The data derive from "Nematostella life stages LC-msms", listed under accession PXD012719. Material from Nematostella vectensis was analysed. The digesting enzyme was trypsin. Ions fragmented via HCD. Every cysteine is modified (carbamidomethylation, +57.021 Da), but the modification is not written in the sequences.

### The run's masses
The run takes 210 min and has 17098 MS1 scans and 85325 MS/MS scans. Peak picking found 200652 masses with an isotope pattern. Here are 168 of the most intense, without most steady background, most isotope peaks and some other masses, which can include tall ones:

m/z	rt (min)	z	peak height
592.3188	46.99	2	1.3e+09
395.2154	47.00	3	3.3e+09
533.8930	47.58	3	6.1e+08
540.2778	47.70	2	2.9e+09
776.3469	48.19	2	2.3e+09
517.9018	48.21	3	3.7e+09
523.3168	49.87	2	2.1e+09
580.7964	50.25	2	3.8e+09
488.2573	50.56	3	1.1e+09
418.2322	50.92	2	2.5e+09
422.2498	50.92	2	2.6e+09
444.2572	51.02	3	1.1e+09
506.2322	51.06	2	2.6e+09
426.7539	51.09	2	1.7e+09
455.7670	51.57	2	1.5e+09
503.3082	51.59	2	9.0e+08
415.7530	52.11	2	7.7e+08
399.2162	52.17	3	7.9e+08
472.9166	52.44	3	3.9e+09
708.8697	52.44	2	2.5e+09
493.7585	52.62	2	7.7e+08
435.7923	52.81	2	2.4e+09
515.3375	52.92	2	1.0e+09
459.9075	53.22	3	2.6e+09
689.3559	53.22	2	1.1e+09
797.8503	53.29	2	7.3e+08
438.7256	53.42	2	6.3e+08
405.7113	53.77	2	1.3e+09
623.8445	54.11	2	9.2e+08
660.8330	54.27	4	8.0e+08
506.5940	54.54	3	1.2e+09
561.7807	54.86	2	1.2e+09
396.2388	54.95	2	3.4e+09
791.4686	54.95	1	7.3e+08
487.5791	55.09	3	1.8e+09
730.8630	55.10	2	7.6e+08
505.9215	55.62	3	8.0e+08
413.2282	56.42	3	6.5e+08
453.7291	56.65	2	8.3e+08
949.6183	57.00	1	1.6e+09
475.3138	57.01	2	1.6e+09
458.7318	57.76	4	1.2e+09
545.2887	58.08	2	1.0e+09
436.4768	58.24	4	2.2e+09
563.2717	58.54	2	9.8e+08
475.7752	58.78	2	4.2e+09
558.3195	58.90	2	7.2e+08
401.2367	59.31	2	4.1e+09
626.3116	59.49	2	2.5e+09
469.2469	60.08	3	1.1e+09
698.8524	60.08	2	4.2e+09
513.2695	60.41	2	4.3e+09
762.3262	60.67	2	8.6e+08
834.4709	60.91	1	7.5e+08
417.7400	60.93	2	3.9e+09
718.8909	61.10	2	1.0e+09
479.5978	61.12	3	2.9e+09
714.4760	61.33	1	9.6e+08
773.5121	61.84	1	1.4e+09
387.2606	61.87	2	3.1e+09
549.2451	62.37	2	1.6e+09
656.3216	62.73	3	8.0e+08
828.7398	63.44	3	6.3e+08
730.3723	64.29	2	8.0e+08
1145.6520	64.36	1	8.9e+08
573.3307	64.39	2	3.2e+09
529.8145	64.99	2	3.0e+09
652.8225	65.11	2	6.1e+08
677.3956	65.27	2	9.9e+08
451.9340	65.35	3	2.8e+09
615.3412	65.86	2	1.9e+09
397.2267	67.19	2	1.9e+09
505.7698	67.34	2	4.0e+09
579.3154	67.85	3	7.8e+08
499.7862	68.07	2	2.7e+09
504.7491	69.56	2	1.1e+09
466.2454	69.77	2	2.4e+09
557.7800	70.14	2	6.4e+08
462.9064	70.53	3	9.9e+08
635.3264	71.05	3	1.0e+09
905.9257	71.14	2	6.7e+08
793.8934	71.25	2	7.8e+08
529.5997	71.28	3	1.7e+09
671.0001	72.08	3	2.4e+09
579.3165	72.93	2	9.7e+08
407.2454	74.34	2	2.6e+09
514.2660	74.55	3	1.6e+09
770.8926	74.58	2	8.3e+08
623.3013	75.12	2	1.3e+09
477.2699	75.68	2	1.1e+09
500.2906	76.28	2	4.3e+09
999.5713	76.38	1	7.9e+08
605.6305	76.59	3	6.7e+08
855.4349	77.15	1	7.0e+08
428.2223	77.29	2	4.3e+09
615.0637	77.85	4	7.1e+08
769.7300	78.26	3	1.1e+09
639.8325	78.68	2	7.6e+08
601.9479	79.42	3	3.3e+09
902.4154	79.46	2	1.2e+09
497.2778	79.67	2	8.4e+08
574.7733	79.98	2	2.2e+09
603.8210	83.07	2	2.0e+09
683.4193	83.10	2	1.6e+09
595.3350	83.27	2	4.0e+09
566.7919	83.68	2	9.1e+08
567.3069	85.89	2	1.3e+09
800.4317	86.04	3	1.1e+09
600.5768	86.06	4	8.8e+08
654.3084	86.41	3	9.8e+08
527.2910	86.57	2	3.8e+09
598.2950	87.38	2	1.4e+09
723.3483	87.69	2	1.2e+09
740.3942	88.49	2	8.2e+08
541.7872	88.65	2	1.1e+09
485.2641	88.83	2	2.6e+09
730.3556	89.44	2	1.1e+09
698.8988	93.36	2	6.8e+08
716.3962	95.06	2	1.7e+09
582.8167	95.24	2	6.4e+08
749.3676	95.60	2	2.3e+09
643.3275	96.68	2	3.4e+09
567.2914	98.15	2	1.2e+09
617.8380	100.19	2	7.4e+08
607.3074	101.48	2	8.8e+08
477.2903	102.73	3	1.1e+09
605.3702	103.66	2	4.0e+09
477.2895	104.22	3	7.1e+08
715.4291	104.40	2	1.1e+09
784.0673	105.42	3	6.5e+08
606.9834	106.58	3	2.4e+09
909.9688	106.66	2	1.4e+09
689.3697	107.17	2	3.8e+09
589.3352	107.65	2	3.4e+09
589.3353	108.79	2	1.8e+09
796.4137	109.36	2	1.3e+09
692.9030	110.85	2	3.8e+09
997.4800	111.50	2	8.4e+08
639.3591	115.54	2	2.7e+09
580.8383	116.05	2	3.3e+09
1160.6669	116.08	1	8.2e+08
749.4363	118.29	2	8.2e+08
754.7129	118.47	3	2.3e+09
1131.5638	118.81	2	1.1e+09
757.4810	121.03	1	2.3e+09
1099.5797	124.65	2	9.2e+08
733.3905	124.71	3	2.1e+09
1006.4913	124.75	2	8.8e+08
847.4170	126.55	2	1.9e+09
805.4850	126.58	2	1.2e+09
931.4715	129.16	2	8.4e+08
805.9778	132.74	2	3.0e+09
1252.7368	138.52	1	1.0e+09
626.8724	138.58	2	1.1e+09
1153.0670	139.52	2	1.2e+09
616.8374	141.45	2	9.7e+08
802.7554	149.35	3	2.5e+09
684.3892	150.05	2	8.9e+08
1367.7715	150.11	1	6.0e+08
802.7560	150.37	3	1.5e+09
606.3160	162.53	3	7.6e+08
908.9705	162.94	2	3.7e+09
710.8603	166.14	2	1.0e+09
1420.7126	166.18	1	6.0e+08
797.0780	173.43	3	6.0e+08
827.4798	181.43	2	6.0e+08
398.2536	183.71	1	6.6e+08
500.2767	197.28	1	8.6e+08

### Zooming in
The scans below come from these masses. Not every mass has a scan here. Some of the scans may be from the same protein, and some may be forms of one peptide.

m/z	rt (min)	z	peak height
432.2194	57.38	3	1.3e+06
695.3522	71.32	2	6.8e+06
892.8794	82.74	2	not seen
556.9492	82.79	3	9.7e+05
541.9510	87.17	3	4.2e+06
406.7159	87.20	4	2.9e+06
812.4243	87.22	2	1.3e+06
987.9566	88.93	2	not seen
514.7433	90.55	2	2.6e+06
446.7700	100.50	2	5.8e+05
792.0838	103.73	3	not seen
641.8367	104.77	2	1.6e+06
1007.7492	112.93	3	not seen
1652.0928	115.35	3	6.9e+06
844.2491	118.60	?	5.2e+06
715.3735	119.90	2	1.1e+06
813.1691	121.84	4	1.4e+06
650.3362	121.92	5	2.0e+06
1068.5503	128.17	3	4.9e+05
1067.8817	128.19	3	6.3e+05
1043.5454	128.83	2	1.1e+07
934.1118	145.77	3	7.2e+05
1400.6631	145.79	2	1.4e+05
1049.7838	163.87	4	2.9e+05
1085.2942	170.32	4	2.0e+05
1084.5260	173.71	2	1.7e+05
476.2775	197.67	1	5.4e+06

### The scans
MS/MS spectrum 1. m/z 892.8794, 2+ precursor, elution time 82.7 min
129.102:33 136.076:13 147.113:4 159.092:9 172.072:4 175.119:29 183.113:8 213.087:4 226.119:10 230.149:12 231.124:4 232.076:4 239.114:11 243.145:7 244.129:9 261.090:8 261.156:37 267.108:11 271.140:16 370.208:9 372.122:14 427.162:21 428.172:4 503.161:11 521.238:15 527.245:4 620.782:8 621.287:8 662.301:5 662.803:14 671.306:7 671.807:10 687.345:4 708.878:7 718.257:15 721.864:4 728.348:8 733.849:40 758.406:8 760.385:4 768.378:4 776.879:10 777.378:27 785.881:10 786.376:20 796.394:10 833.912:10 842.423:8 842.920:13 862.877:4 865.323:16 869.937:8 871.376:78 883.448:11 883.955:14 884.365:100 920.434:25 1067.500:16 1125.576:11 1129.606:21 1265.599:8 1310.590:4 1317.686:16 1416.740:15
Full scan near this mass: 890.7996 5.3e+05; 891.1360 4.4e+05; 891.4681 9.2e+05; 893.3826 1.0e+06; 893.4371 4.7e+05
Potential peptides: no confident match

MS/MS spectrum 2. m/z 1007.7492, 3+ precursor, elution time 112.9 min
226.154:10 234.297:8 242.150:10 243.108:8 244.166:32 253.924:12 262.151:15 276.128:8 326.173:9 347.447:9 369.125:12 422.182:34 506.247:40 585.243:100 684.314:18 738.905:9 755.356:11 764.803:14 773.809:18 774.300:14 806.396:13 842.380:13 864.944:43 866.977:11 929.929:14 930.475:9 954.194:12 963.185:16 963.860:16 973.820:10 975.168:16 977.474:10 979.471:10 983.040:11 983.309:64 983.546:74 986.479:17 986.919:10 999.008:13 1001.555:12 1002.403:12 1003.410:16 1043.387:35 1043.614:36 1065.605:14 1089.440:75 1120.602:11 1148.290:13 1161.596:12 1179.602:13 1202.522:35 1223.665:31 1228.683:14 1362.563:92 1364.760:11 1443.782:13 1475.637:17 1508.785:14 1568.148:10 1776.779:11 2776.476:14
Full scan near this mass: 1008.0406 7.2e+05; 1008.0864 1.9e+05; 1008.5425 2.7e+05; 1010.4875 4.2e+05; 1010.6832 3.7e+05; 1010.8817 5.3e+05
Potential peptides: {"QPCETCANVGENWLCLSCSAVYCSR": "90%"}
Source protein: UBP-type domain-containing protein (NEMVEDRAFT_v1g239997, A7RQL5)
Fragment assignments: {"y(2)": 262.151, "y(3)": 422.182, "y(4)": 585.243, "y(5)": 684.314, "y(6)": 755.356, "y(7)": 842.380, "y(8)": 1002.403, "y(9)": 1089.440, "y(10)": 1202.522, "y(11)": 1362.563, "y(12)": 1475.637, "b(3)-NH3": 369.125, "b(9)-NH3": 1043.387}

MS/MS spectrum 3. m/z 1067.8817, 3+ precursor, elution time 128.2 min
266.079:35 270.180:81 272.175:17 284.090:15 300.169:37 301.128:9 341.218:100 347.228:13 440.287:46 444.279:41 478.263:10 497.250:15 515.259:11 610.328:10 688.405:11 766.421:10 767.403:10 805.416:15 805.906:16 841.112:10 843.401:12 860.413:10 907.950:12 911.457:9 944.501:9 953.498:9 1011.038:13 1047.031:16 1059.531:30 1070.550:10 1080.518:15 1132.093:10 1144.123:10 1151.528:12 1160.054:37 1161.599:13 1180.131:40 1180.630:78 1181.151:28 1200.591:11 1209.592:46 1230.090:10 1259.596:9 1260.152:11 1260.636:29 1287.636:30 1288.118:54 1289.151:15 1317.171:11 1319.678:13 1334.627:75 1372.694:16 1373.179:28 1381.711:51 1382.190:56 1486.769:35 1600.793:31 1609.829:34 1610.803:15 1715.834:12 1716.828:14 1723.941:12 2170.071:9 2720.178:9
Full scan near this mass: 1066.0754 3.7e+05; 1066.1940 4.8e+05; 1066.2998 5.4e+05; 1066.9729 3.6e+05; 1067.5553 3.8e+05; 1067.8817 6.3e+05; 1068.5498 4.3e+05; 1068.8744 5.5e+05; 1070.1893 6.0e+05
Potential peptides: {"LWNTLGVVCGSSLVDNPDLSQHAFIMSIK": "90%"}
Source protein: Tetratricopeptide repeat protein 37 (NEMVEDRAFT_v1g116212, A7SF84)
Fragment assignments: {"y(3)": 347.228, "y(4)": 478.263, "y(10)": 1161.599, "y(14)": 1600.793, "y(16) 2+": 907.950, "y(21) 2+": 1160.054, "y(22) 2+": 1209.592, "y(24) 2+": 1287.636, "b(2)": 300.169, "b(4)": 515.259, "b(14)": 1486.769, "b(16)": 1715.834, "y(12)-NH3": 1372.694, "y(21)-NH3 2+": 1151.528, "y(22)-H2O 2+": 1200.591, "b(4)-H2O": 497.250, "b(5)-H2O": 610.328, "b(7)-H2O": 766.421, "b(7)-NH3": 767.403, "a(2)": 272.175, "internal-LGV": 270.180, "b(16) isotope": 1716.828}

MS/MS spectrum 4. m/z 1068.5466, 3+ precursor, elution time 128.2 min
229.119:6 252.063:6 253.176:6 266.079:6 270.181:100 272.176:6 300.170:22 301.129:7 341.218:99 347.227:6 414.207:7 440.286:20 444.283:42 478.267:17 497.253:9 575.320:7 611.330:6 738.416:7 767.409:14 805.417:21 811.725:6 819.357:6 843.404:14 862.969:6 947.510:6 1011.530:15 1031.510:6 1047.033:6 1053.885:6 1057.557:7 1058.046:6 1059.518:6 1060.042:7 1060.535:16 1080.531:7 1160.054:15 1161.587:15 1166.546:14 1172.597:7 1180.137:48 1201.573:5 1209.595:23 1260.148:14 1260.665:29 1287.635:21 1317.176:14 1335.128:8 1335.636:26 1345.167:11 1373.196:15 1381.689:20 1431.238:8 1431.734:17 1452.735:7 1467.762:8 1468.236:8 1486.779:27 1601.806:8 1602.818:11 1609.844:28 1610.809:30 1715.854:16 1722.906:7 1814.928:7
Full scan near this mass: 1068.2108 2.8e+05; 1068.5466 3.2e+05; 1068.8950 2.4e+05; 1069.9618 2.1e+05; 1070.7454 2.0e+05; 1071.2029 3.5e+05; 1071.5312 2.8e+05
Potential peptides: {"LWNTLGVVCGSSLVDNPDLSQHAFIMSIK picked at isotope +2": "90%"}
Source protein: Tetratricopeptide repeat protein 37 (NEMVEDRAFT_v1g116212, A7SF84)
Fragment assignments: {"y(3)": 347.227, "y(4)": 478.267, "y(6)": 738.416, "y(10)": 1161.587, "y(16)": 1814.928, "y(21) 2+": 1160.054, "y(22) 2+": 1209.595, "y(24) 2+": 1287.635, "b(2)": 300.170, "b(3)": 414.207, "b(14)": 1486.779, "b(15)": 1601.806, "b(16)": 1715.854, "y(9)-NH3": 1057.557, "b(4)-H2O": 497.253, "b(5)-NH3": 611.330, "b(7)-NH3": 767.409, "a(2)": 272.176, "internal-LGV": 270.181, "b(15) isotope": 1602.818}

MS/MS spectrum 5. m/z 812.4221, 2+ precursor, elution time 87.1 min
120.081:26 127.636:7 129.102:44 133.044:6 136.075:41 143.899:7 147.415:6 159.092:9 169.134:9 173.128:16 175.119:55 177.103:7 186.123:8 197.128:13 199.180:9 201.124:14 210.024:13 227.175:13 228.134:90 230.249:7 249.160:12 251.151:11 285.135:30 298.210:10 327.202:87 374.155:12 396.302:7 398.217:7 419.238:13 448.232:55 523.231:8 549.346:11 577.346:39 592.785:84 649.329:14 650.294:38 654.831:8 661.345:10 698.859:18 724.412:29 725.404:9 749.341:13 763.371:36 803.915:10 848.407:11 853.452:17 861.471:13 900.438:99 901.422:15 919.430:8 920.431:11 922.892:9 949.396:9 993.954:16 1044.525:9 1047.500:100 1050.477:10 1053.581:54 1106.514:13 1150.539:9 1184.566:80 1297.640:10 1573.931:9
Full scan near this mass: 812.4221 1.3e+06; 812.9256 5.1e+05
Potential peptides: {"LNVLHFHLSDLCR": "99%"}
Source protein: Beta-hexosaminidase (NEMVEDRAFT_v1g248668, A7T3N0)
Fragment assignments: {"y(1)": 175.119, "y(3)": 448.232, "y(5)": 650.294, "y(6)": 763.371, "y(7)": 900.438, "y(8)": 1047.500, "y(9)": 1184.566, "y(9) 2+": 592.785, "y(10)": 1297.640, "y(10) 2+": 649.329, "y(11) 2+": 698.859, "b(2)": 228.134, "b(3)": 327.202, "b(5)": 577.346, "b(6)": 724.412, "b(7)": 861.471, "a(5)": 549.346, "prec-NH3 2+": 803.915, "internal-LS-CO": 173.128, "internal-LS": 201.124, "internal-LH": 251.151, "internal-HF": 285.135, "internal-LHF": 398.217, "F immonium": 120.081, "C(cam) immonium": 133.044}

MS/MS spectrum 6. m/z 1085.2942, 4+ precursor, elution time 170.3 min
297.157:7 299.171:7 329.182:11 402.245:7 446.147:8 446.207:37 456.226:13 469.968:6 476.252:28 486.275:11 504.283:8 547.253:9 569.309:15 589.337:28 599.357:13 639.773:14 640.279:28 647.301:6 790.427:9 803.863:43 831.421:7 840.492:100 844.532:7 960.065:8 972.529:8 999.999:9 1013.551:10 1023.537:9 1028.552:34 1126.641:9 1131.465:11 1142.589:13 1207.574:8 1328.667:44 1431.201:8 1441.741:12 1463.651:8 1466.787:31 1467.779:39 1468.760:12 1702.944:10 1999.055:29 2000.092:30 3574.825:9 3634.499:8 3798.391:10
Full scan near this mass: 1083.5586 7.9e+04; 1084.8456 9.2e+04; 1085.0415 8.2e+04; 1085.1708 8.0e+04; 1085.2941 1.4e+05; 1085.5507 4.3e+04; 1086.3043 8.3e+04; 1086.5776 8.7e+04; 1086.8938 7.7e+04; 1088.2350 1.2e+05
Potential peptides: {"LANESEQCAQFSQLYPVVCIPSLFIIGENGMPLEVLGGR picked at isotope +2": "90%"}
Source protein: UBX domain-containing protein 4 (NEMVEDRAFT_v1g100873, A7S1H1)
Fragment assignments: {"y(4)": 402.245, "y(8)": 840.492, "y(9) 2+": 486.275, "y(10)": 1028.552, "y(11)": 1142.589, "y(13)": 1328.667, "y(14)": 1441.741, "y(19)": 1999.055, "b(3)": 299.171, "b(10)": 1131.465, "internal-SQL": 329.182, "internal-PVVC": 456.226, "internal-FSQL": 476.252, "internal-PVVCI": 569.309}

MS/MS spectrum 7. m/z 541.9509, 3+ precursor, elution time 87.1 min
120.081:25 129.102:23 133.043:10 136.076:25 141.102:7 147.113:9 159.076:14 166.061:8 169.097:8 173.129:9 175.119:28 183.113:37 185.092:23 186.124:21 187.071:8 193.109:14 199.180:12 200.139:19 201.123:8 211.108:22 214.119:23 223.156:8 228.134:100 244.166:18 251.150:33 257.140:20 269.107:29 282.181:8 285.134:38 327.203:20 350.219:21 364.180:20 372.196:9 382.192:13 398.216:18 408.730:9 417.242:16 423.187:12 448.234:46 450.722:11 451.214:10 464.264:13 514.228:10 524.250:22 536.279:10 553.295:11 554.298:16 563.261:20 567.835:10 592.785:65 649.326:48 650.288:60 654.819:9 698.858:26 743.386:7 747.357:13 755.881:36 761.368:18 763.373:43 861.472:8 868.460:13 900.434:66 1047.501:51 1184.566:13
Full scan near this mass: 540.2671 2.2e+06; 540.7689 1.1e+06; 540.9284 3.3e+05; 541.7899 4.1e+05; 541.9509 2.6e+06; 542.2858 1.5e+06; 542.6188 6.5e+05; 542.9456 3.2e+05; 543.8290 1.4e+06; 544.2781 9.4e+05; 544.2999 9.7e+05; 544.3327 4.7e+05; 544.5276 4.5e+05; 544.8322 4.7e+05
The same neutral mass as scan 5, in a different charge state and at about the same time. The peaks in common include scan 5's y(5), y(6), y(7), y(8), y(9), y(9) 2+, y(10) 2+ and y(11) 2+.
Potential peptides: {"LNVLHFHLSDLCR": "99%"}
Source protein: Beta-hexosaminidase (NEMVEDRAFT_v1g248668, A7T3N0)
Fragment assignments: {"y(1)": 175.119, "y(3)": 448.234, "y(4)": 563.261, "y(5)": 650.288, "y(6)": 763.373, "y(6) 2+": 382.192, "y(7)": 900.434, "y(7) 2+": 450.722, "y(8)": 1047.501, "y(8) 2+": 524.250, "y(9)": 1184.566, "y(9) 2+": 592.785, "y(10) 2+": 649.326, "y(11) 2+": 698.858, "y(12) 2+": 755.881, "b(2)": 228.134, "b(3)": 327.203, "b(7)": 861.472, "b(2)-NH3": 211.108, "a(2)": 200.139, "prec-NH3 3+": 536.279, "internal-LS-CO": 173.129, "internal-LS-H2O": 183.113, "internal-NV-CO": 186.124, "internal-LS": 201.123, "internal-NV": 214.119, "internal-LH-CO": 223.156, "internal-LH": 251.150, "internal-HF-CO": 257.140, "internal-HF": 285.134, "internal-VLH": 350.219, "internal-LHF": 398.216, "internal-NVLH": 464.264, "F immonium": 120.081, "C(cam) immonium": 133.043}

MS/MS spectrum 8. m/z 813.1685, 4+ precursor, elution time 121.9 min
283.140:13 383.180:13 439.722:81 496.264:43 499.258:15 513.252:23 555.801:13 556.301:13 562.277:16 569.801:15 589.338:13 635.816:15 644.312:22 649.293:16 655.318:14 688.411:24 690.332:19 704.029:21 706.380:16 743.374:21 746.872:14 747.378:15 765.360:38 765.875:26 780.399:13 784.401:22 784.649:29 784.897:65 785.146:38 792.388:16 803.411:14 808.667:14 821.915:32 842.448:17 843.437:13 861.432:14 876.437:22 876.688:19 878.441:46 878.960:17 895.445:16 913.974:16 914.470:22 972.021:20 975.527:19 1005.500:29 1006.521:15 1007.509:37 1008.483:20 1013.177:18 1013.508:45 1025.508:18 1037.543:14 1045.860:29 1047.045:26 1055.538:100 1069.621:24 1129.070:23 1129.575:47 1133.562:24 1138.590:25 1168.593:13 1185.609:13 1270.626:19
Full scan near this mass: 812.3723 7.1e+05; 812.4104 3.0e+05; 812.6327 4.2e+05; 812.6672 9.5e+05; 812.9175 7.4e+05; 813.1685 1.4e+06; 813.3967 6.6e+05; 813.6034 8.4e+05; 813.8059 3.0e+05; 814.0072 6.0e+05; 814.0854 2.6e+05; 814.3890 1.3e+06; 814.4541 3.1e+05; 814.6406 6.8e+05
Potential peptides: {"LPDGSGITHLFPADALLSTAHQYVVSHTGSR picked at isotope +2": "90%"}
Source protein: UBX domain-containing protein 4 (NEMVEDRAFT_v1g100873, A7S1H1)
Fragment assignments: {"y(6)": 644.312, "y(7)": 743.374, "y(8)": 842.448, "y(9)": 1005.500, "y(10)": 1133.562, "y(11)": 1270.626, "y(11) 2+": 635.816, "y(15) 2+": 821.915, "y(17) 2+": 913.974, "y(20) 2+": 1055.538, "y(20) 3+": 704.029, "y(21) 2+": 1129.070, "y(22) 2+": 1185.609, "y(29) 3+": 1013.177, "y(30) 4+": 784.401, "b(9)": 878.441, "b(9) 2+": 439.722, "b(10) 2+": 496.264, "b(11)": 1138.590, "b(11) 2+": 569.801, "b(15) 2+": 746.872, "b(16) 2+": 803.411, "b(15) 2+ isotope": 747.378, "y(30) 4+ isotope": 784.649, "y(30) 4+ 2nd isotope": 784.897, "y(30) 4+ 3rd isotope": 785.146, "y(17) 2+ isotope": 914.470, "y(29) 3+ isotope": 1013.508, "y(21) 2+ isotope": 1129.575}

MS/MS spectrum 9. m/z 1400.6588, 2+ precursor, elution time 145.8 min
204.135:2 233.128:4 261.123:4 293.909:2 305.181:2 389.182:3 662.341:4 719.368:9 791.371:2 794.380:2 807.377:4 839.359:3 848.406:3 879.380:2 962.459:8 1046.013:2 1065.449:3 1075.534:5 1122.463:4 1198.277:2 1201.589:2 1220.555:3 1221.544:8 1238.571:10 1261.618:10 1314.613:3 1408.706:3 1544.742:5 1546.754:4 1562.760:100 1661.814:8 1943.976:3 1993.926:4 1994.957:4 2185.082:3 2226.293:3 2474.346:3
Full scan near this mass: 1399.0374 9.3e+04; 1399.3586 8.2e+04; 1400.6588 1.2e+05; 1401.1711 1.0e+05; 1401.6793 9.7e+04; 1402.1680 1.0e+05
Potential peptides: {"GVWGPYFSNMVPGFWLNEGGQTATGK": "90%"}
Source protein: FGGY carbohydrate kinase domain-containing protein (NEMVEDRAFT_v1g199753, A7RNK8)
Fragment assignments: {"y(2)": 204.135, "y(3)": 305.181, "y(7)": 662.341, "y(8)": 719.368, "y(9)": 848.406, "y(10)": 962.459, "y(11)": 1075.534, "y(12)": 1261.618, "y(13)": 1408.706, "y(15)": 1562.760, "y(16)": 1661.814, "y(19)": 1993.926, "b(7)": 807.377, "b(11)": 1238.571, "y(15)-H2O": 1544.742, "b(10)-NH3": 1122.463, "b(11)-H2O": 1220.555, "b(11)-NH3": 1221.544, "internal-PY-CO": 233.128, "internal-PY": 261.123}

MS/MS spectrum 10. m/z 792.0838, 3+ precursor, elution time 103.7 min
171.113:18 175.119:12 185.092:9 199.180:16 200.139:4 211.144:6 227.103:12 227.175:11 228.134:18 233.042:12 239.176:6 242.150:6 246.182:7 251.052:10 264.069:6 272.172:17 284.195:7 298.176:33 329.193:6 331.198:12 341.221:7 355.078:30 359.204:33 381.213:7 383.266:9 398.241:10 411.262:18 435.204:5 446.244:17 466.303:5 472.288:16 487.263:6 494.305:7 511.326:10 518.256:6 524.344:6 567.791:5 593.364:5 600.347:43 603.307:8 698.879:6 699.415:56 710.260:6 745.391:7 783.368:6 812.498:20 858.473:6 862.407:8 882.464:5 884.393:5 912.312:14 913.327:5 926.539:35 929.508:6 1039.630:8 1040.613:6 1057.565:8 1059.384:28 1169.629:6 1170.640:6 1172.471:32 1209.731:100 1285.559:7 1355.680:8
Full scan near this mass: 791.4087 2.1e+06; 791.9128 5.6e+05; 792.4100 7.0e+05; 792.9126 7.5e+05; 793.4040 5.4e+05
Potential peptides: {"KDCPHIQGVVAMIQSLHVDVK": "60%"}
Source protein: UBP-type domain-containing protein (NEMVEDRAFT_v1g239997, A7RQL5), if the peptide is right
Fragment assignments: {"y(2)": 246.182, "y(10)": 1169.629, "b(9) 2+": 518.256, "b(10) 2+": 567.791, "b(11) 2+": 603.307, "y(19)-NH3 2+": 1057.565, "b(2)-NH3": 227.103, "y(10) isotope": 1170.640}

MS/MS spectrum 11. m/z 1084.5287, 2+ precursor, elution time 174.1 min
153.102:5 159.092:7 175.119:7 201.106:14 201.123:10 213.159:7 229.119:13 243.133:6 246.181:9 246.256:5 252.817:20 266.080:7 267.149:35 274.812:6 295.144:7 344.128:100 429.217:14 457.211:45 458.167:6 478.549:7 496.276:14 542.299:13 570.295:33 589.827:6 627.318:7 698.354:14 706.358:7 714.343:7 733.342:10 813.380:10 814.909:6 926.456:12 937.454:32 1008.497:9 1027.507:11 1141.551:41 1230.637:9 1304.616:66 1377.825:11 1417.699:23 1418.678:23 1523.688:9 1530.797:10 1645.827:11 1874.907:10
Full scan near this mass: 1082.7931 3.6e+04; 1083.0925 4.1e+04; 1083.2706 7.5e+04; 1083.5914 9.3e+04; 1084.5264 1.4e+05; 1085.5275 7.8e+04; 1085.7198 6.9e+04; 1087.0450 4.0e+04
Potential peptides: {"FFPMDLLYNTLDAMSYVK": "99%"}
Source protein: Beta-hexosaminidase (NEMVEDRAFT_v1g248668, A7T3N0)
Fragment assignments: {"y(2)": 246.181, "y(4)": 496.276, "y(5)": 627.318, "y(6)": 698.354, "y(7)": 813.380, "y(8)": 926.456, "y(11)": 1304.616, "y(12)": 1417.699, "y(13)": 1530.797, "y(14)": 1645.827, "y(16) 2+": 937.454, "b(2)": 295.144, "b(8)": 1027.507, "b(9)": 1141.551, "y(14)-NH3 2+": 814.909, "b(6)-H2O": 733.342, "a(2)": 267.149, "internal-DL-CO": 201.123, "internal-DL": 229.119, "internal-PMD": 344.128, "internal-PMDL": 457.211, "internal-PMDLL": 570.295}

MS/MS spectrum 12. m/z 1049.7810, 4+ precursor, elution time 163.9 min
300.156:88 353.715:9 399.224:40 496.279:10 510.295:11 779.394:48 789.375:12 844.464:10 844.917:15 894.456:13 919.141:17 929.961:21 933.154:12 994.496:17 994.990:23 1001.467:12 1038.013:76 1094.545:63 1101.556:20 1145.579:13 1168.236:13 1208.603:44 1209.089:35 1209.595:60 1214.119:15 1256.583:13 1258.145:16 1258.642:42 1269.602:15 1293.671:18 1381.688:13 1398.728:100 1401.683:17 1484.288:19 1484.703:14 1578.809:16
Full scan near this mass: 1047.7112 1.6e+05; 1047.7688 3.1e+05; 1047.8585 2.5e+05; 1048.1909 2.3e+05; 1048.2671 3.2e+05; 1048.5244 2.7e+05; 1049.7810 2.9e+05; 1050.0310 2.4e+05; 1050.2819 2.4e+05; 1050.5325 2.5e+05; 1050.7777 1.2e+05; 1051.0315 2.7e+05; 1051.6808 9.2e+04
Potential peptides: {"DAIVYGTSSFTSGLPLAVEVLSEAVMRPQITSQEVDEQK picked at isotope +1": "90%"}
Source protein: Mitochondrial-processing peptidase subunit alpha (NEMVEDRAFT_v1g11103, A7SBN5)
Fragment assignments: {"y(12)": 1401.683, "y(13) 2+": 779.394, "y(14) 2+": 844.917, "y(15) 2+": 894.456, "y(16) 2+": 929.961, "y(17) 2+": 994.496, "y(18) 2+": 1038.013, "y(19) 2+": 1094.545, "y(21) 2+": 1208.603, "y(22) 2+": 1258.145, "y(23) 2+": 1293.671, "y(25) 2+": 1398.728, "b(3)": 300.156, "b(4)": 399.224, "b(8)-H2O": 789.375, "b(14)-H2O": 1381.688, "internal-PLAVE": 510.295, "y(17) 2+ isotope": 994.990, "y(22) 2+ isotope": 1258.642}

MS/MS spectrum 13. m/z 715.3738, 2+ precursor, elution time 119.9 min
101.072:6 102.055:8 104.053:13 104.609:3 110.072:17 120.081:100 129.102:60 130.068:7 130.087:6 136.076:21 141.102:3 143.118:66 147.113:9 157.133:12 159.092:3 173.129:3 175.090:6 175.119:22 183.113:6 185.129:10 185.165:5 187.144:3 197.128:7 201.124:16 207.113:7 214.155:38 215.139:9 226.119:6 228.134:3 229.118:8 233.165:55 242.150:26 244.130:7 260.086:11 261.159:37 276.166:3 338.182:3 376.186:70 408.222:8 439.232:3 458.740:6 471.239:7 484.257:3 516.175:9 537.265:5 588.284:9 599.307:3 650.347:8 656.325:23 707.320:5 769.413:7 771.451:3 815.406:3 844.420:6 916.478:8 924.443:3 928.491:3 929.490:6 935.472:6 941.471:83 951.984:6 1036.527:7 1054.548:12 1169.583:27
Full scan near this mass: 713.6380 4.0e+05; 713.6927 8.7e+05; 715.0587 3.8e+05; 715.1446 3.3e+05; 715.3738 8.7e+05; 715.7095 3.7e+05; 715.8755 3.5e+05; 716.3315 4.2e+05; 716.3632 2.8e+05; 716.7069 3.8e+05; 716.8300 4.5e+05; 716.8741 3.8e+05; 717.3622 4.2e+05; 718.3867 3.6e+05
Potential peptides: {"FLDLPEYLTYR": "99%"}
Source protein: FGGY carbohydrate kinase domain-containing protein (NEMVEDRAFT_v1g199753, A7RNK8)
Fragment assignments: {"y(1)": 175.119, "y(2)": 338.182, "y(3)": 439.232, "y(6)": 844.420, "y(7)": 941.471, "y(7) 2+": 471.239, "y(8)": 1054.548, "y(9)": 1169.583, "b(2)": 261.159, "b(3)": 376.186, "y(7)-NH3": 924.443, "a(2)": 233.165, "internal-LT-CO": 187.144, "internal-LT-H2O": 197.128, "internal-LD-CO": 201.124, "internal-LT": 215.139, "internal-LD": 229.118, "E immonium": 102.055, "F immonium": 120.081, "Y immonium": 136.076}

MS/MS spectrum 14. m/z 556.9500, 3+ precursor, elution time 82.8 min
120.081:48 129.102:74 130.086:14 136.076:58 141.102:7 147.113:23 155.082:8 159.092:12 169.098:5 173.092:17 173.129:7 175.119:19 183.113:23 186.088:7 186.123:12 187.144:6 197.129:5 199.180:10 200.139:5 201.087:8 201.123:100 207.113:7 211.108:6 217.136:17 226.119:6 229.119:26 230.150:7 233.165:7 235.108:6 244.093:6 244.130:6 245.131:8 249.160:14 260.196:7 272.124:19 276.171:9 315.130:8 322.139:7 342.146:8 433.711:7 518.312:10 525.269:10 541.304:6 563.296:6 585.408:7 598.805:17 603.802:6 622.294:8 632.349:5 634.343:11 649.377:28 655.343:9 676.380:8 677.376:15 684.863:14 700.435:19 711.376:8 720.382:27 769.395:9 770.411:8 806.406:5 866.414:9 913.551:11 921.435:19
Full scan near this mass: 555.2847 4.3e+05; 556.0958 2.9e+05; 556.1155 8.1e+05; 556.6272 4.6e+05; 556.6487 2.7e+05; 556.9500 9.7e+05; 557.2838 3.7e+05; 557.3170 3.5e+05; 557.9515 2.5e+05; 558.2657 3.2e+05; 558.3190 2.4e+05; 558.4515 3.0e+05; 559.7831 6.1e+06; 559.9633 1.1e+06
Potential peptides: {"EVMLFKDESGCIIK": "99%"}
Source protein: FAD dependent oxidoreductase domain-containing protein (NEMVEDRAFT_v1g190461, A7SJI0)
Fragment assignments: {"y(1)": 147.113, "y(2)": 260.196, "y(3) 2+": 187.144, "y(6)": 677.376, "y(7)": 806.406, "y(8)": 921.435, "y(9) 2+": 525.269, "y(10) 2+": 598.805, "y(11) 2+": 655.343, "y(13) 2+": 770.411, "b(2)": 229.119, "y(1)-H2O": 129.102, "y(1)-NH3": 130.086, "b(2)-H2O": 211.108, "b(3)-H2O": 342.146, "a(2)": 201.123, "F immonium": 120.081}

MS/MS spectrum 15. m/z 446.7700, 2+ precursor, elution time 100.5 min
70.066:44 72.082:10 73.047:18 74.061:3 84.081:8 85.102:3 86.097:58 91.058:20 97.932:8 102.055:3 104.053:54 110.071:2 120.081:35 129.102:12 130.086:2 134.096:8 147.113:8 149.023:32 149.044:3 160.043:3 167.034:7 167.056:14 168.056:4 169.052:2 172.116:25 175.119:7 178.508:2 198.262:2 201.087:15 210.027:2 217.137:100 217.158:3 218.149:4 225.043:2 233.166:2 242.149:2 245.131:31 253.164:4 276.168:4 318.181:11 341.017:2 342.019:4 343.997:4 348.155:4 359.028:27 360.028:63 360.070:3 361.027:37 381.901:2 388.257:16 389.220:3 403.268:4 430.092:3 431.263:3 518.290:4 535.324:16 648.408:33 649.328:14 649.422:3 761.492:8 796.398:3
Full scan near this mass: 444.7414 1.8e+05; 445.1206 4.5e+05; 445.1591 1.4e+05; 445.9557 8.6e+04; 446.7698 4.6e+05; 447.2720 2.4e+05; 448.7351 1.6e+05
Potential peptides: {"MLLFGLAK": "99%"}
Source protein: UBP-type domain-containing protein (NEMVEDRAFT_v1g239997, A7RQL5)
Fragment assignments: {"y(1)": 147.113, "y(2)": 218.149, "y(4)": 388.257, "y(5)": 535.324, "y(6)": 648.408, "y(7)": 761.492, "b(2)": 245.131, "y(1)-H2O": 129.102, "y(1)-NH3": 130.086, "a(2)": 217.137, "internal-GLA": 242.149, "internal-LFG": 318.181, "internal-FGLA": 389.220, "internal-LLFG": 431.263, "K-NH3 immonium": 84.081, "L/I immonium": 86.097, "M immonium": 104.053, "F immonium": 120.081}

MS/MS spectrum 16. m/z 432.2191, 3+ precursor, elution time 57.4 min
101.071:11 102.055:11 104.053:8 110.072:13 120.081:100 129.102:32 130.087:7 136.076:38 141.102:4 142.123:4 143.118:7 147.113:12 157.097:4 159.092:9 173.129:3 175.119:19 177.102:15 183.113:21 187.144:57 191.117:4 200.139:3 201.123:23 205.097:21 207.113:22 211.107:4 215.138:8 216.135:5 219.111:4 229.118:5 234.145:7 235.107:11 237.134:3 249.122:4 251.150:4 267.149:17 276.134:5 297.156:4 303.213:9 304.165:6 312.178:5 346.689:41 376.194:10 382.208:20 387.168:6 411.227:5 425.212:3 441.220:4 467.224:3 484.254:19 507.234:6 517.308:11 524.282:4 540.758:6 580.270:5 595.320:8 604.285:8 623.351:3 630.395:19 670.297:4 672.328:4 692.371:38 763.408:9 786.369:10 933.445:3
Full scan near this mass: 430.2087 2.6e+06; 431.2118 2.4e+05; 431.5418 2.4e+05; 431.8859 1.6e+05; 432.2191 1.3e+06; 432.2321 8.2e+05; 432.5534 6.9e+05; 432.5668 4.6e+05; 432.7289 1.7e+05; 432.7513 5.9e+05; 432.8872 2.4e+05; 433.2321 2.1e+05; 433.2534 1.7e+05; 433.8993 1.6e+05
Potential peptides: {"TIFFNSHDVSK": "99%"}
Source protein: Inositol-tetrakisphosphate 1-kinase (NEMVEDRAFT_v1g170935, A7SIB4)
Fragment assignments: {"y(1)": 147.113, "y(2)": 234.145, "y(6)": 672.328, "y(7)": 786.369, "y(8)": 933.445, "y(8) 2+": 467.224, "y(9) 2+": 540.758, "b(2)": 215.138, "y(1)-H2O": 129.102, "y(1)-NH3": 130.087, "y(2)-H2O": 216.135, "a(2)": 187.144, "H immonium": 110.072, "F immonium": 120.081}

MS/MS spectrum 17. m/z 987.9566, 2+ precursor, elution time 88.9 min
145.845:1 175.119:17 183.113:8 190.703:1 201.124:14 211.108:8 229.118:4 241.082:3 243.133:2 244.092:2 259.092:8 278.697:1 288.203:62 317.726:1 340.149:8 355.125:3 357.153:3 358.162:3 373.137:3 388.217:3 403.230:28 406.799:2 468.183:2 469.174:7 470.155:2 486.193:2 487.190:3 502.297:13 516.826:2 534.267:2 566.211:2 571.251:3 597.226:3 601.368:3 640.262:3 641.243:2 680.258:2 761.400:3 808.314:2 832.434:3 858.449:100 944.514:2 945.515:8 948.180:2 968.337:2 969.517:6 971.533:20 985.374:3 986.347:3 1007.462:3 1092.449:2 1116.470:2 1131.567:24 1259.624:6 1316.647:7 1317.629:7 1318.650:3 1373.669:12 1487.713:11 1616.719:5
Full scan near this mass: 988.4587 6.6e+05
Potential peptides: none found

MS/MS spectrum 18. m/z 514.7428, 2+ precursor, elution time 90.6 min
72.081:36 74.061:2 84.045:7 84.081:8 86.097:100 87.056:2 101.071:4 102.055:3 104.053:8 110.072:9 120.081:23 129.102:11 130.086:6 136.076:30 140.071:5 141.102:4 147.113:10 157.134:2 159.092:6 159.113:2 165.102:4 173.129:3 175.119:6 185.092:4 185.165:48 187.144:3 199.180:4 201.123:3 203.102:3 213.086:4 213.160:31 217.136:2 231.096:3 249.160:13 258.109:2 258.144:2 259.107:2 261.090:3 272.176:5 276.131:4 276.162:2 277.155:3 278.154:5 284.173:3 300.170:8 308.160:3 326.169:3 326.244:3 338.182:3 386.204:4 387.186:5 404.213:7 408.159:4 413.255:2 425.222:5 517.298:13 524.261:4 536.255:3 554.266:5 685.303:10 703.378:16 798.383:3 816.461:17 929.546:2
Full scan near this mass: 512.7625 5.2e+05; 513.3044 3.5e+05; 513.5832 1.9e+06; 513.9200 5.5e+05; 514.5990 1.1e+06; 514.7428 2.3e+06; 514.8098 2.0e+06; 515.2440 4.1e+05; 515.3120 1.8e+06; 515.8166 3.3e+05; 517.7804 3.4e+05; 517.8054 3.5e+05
Potential peptides: {"ETIMEFMK": "99%"}
Source protein: Mitochondrial-processing peptidase subunit alpha (NEMVEDRAFT_v1g11103, A7SBN5)
Fragment assignments: {"y(1)": 147.113, "y(2)": 278.154, "y(3)": 425.222, "y(4)": 554.266, "y(5)": 685.303, "y(6)": 798.383, "b(2)": 231.096, "y(1)-H2O": 129.102, "y(1)-NH3": 130.086, "y(4)-H2O": 536.255, "b(2)-H2O": 213.086, "b(3)-H2O": 326.169, "a(1)": 102.055, "a(2)": 203.102, "internal-MEF": 408.159, "T immonium": 74.061, "E-H2O immonium": 84.045, "K-NH3 immonium": 84.081, "L/I immonium": 86.097, "M immonium": 104.053, "F immonium": 120.081}

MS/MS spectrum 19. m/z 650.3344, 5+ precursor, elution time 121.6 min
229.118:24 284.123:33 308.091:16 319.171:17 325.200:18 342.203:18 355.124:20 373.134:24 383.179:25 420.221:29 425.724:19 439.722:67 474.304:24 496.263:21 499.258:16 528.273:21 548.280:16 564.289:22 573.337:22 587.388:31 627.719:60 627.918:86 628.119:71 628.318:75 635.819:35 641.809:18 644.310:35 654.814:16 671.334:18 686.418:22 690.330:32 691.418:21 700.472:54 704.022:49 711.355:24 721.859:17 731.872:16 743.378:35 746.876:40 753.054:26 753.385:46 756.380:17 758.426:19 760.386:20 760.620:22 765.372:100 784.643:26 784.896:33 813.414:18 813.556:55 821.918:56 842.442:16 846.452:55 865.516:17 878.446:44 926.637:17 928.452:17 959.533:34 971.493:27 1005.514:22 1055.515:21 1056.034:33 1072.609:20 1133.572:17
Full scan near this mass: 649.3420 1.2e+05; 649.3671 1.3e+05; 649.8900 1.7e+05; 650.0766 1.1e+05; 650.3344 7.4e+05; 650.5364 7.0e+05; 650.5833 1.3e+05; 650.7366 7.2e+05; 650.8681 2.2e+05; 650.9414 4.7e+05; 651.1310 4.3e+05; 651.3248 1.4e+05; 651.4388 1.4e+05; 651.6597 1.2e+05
Potential peptides: {"LPDGSGITHLFPADALLSTAHQYVVSHTGSR": "99%"}
Source protein: UBX domain-containing protein 4 (NEMVEDRAFT_v1g100873, A7S1H1)
Fragment assignments: {"y(3)": 319.171, "y(4)": 420.221, "y(6)": 644.310, "y(7)": 743.378, "y(8)": 842.442, "y(9)": 1005.514, "y(10)": 1133.572, "y(11) 2+": 635.819, "y(12) 2+": 671.334, "y(13) 2+": 721.859, "y(14) 2+": 765.372, "y(15) 2+": 821.918, "y(15) 3+": 548.280, "y(18) 2+": 971.493, "y(20) 3+": 704.022, "y(21) 3+": 753.054, "y(30) 5+": 627.719, "b(9)": 878.446, "b(9) 2+": 439.722, "b(10) 2+": 496.263, "b(14) 2+": 711.355, "b(15) 2+": 746.876, "y(14)-H2O 2+": 756.380, "y(15)-NH3 2+": 813.414, "internal-PAD": 284.123, "y(30) 5+ isotope": 627.918, "y(30) 5+ 2nd isotope": 628.119, "y(30) 5+ 3rd isotope": 628.318, "y(21) 3+ isotope": 753.385}

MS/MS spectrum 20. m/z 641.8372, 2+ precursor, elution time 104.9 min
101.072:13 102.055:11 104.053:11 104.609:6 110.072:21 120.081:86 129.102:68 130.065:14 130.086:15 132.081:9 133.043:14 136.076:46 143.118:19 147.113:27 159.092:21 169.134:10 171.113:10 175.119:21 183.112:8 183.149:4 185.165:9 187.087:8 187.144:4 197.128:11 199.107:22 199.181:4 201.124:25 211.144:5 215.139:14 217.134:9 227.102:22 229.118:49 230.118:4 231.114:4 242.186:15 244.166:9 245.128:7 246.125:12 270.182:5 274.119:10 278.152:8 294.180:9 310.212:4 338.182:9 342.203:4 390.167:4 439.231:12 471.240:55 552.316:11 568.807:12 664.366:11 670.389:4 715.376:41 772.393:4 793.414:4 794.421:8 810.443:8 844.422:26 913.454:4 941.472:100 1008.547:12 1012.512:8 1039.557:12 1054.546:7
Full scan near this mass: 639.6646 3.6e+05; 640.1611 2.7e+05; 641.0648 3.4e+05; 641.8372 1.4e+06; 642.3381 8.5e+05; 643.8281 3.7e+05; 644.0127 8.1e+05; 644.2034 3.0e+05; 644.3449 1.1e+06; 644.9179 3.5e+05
Against scan 13, the neutral mass is about 147.07 Da lighter. Recurring here: that scan's y(1), y(2), y(3), y(6), y(7) and y(7) 2+. Moved by the same mass: that scan's b(3) to 229.118 (b(2) here).
Potential peptides: {"LDLPEYLTYR": "99%"}
Source protein: FGGY carbohydrate kinase domain-containing protein (NEMVEDRAFT_v1g199753, A7RNK8)
Fragment assignments: {"y(1)": 175.119, "y(2)": 338.182, "y(3)": 439.231, "y(4)": 552.316, "y(5)": 715.376, "y(6)": 844.422, "y(7)": 941.472, "y(7) 2+": 471.240, "b(2)": 229.118, "b(3)": 342.203, "a(2)": 201.124, "internal-PEY": 390.167, "E immonium": 102.055, "Y immonium": 136.076}

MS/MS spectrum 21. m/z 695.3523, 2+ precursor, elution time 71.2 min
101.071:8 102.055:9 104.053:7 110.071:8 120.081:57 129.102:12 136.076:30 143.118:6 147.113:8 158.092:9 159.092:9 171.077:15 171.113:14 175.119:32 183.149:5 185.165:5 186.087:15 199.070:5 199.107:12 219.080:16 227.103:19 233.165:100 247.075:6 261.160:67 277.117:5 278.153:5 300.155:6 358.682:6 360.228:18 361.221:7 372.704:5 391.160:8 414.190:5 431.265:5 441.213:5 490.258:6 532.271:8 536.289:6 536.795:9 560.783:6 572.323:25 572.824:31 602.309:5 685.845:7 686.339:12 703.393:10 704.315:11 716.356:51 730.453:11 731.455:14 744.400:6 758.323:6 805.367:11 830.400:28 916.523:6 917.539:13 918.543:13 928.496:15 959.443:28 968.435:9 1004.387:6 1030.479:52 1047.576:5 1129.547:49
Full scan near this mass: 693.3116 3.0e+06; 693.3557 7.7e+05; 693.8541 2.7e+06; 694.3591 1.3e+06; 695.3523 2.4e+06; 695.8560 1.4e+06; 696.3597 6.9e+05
Potential peptides: {"FIVAENPEESVR": "99%"}
Source protein: Succinate--CoA ligase [GDP-forming] subunit beta, mitochondrial (NEMVEDRAFT_v1g163681, A7RX31)
Fragment assignments: {"y(1)": 175.119, "y(3)": 361.221, "y(4)": 490.258, "y(6)": 716.356, "y(6) 2+": 358.682, "y(7)": 830.400, "y(8)": 959.443, "y(9)": 1030.479, "y(10)": 1129.547, "b(2)": 261.160, "b(3)": 360.228, "b(4)": 431.265, "y(1)-NH3": 158.092, "a(2)": 233.165, "internal-VA-CO": 143.118, "internal-VA": 171.113, "internal-PE-CO": 199.107, "internal-PE": 227.103, "internal-VAE": 300.155, "E immonium": 102.055, "F immonium": 120.081}

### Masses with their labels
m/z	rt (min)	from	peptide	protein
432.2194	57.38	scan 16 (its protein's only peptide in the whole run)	TIFFNSHDVSK	Inositol-tetrakisphosphate 1-kinase (A7SIB4) (rests on one peptide)
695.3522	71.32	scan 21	FIVAENPEESVR	Succinate--CoA ligase [GDP-forming] subunit beta, mitochondrial (A7RX31)
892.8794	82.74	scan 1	unassigned	-
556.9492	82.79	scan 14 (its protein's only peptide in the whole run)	EVMLFKDESGCIIK	FAD dependent oxidoreductase domain-containing protein (A7SJI0) (rests on one peptide)
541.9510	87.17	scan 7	LNVLHFHLSDLCR	Beta-hexosaminidase (A7T3N0)
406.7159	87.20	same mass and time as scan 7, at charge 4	LNVLHFHLSDLCR	Beta-hexosaminidase (A7T3N0)
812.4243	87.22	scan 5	LNVLHFHLSDLCR	Beta-hexosaminidase (A7T3N0)
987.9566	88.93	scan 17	unassigned	-
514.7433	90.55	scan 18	ETIMEFMK	Mitochondrial-processing peptidase subunit alpha (A7SBN5)
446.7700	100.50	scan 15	MLLFGLAK	UBP-type domain-containing protein (A7RQL5)
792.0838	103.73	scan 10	KDCPHIQGVVAMIQSLHVDVK (uncertain)	UBP-type domain-containing protein (A7RQL5), if the peptide is right
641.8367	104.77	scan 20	LDLPEYLTYR	FGGY carbohydrate kinase domain-containing protein (A7RNK8)
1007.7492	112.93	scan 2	QPCETCANVGENWLCLSCSAVYCSR	UBP-type domain-containing protein (A7RQL5)
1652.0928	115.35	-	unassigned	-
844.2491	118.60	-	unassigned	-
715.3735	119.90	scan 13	FLDLPEYLTYR	FGGY carbohydrate kinase domain-containing protein (A7RNK8)
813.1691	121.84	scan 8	LPDGSGITHLFPADALLSTAHQYVVSHTGSR picked at isotope +2	UBX domain-containing protein 4 (A7S1H1)
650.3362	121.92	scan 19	LPDGSGITHLFPADALLSTAHQYVVSHTGSR	UBX domain-containing protein 4 (A7S1H1)
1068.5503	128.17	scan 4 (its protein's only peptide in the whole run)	LWNTLGVVCGSSLVDNPDLSQHAFIMSIK picked at isotope +2	Tetratricopeptide repeat protein 37 (A7SF84) (rests on one peptide)
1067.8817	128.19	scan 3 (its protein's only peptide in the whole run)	LWNTLGVVCGSSLVDNPDLSQHAFIMSIK	Tetratricopeptide repeat protein 37 (A7SF84) (rests on one peptide)
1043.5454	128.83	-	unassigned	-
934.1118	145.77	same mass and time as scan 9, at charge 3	GVWGPYFSNMVPGFWLNEGGQTATGK	FGGY carbohydrate kinase domain-containing protein (A7RNK8)
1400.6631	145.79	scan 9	GVWGPYFSNMVPGFWLNEGGQTATGK	FGGY carbohydrate kinase domain-containing protein (A7RNK8)
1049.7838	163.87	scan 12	DAIVYGTSSFTSGLPLAVEVLSEAVMRPQITSQEVDEQK picked at isotope +1	Mitochondrial-processing peptidase subunit alpha (A7SBN5)
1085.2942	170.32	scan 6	LANESEQCAQFSQLYPVVCIPSLFIIGENGMPLEVLGGR picked at isotope +2	UBX domain-containing protein 4 (A7S1H1)
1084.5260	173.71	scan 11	FFPMDLLYNTLDAMSYVK	Beta-hexosaminidase (A7T3N0)
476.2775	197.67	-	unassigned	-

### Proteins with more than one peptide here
- Scans 2 and 15: 2 peptides of UBP-type domain-containing protein (NEMVEDRAFT_v1g239997, A7RQL5). These scans cover residues 35-59 and 207-214 of its 265 residues. Scan 10 may belong here too.
- Scans 5, 7 and 11: 2 peptides of Beta-hexosaminidase (NEMVEDRAFT_v1g248668, A7T3N0). These scans cover residues 178-208 of its 525 residues.
- Scans 6, 8 and 19: 2 peptides of UBX domain-containing protein 4 (NEMVEDRAFT_v1g100873, A7S1H1). These scans cover residues 58-96 and 297-327 of its 483 residues.
- Scans 9, 13 and 20: 3 peptides of FGGY carbohydrate kinase domain-containing protein (NEMVEDRAFT_v1g199753, A7RNK8). These scans cover residues 161-171 and 313-338 of its 556 residues.
- Scans 12 and 18: 2 peptides of Mitochondrial-processing peptidase subunit alpha (NEMVEDRAFT_v1g11103, A7SBN5). These scans cover residues 119-157 and 208-215 of its 487 residues.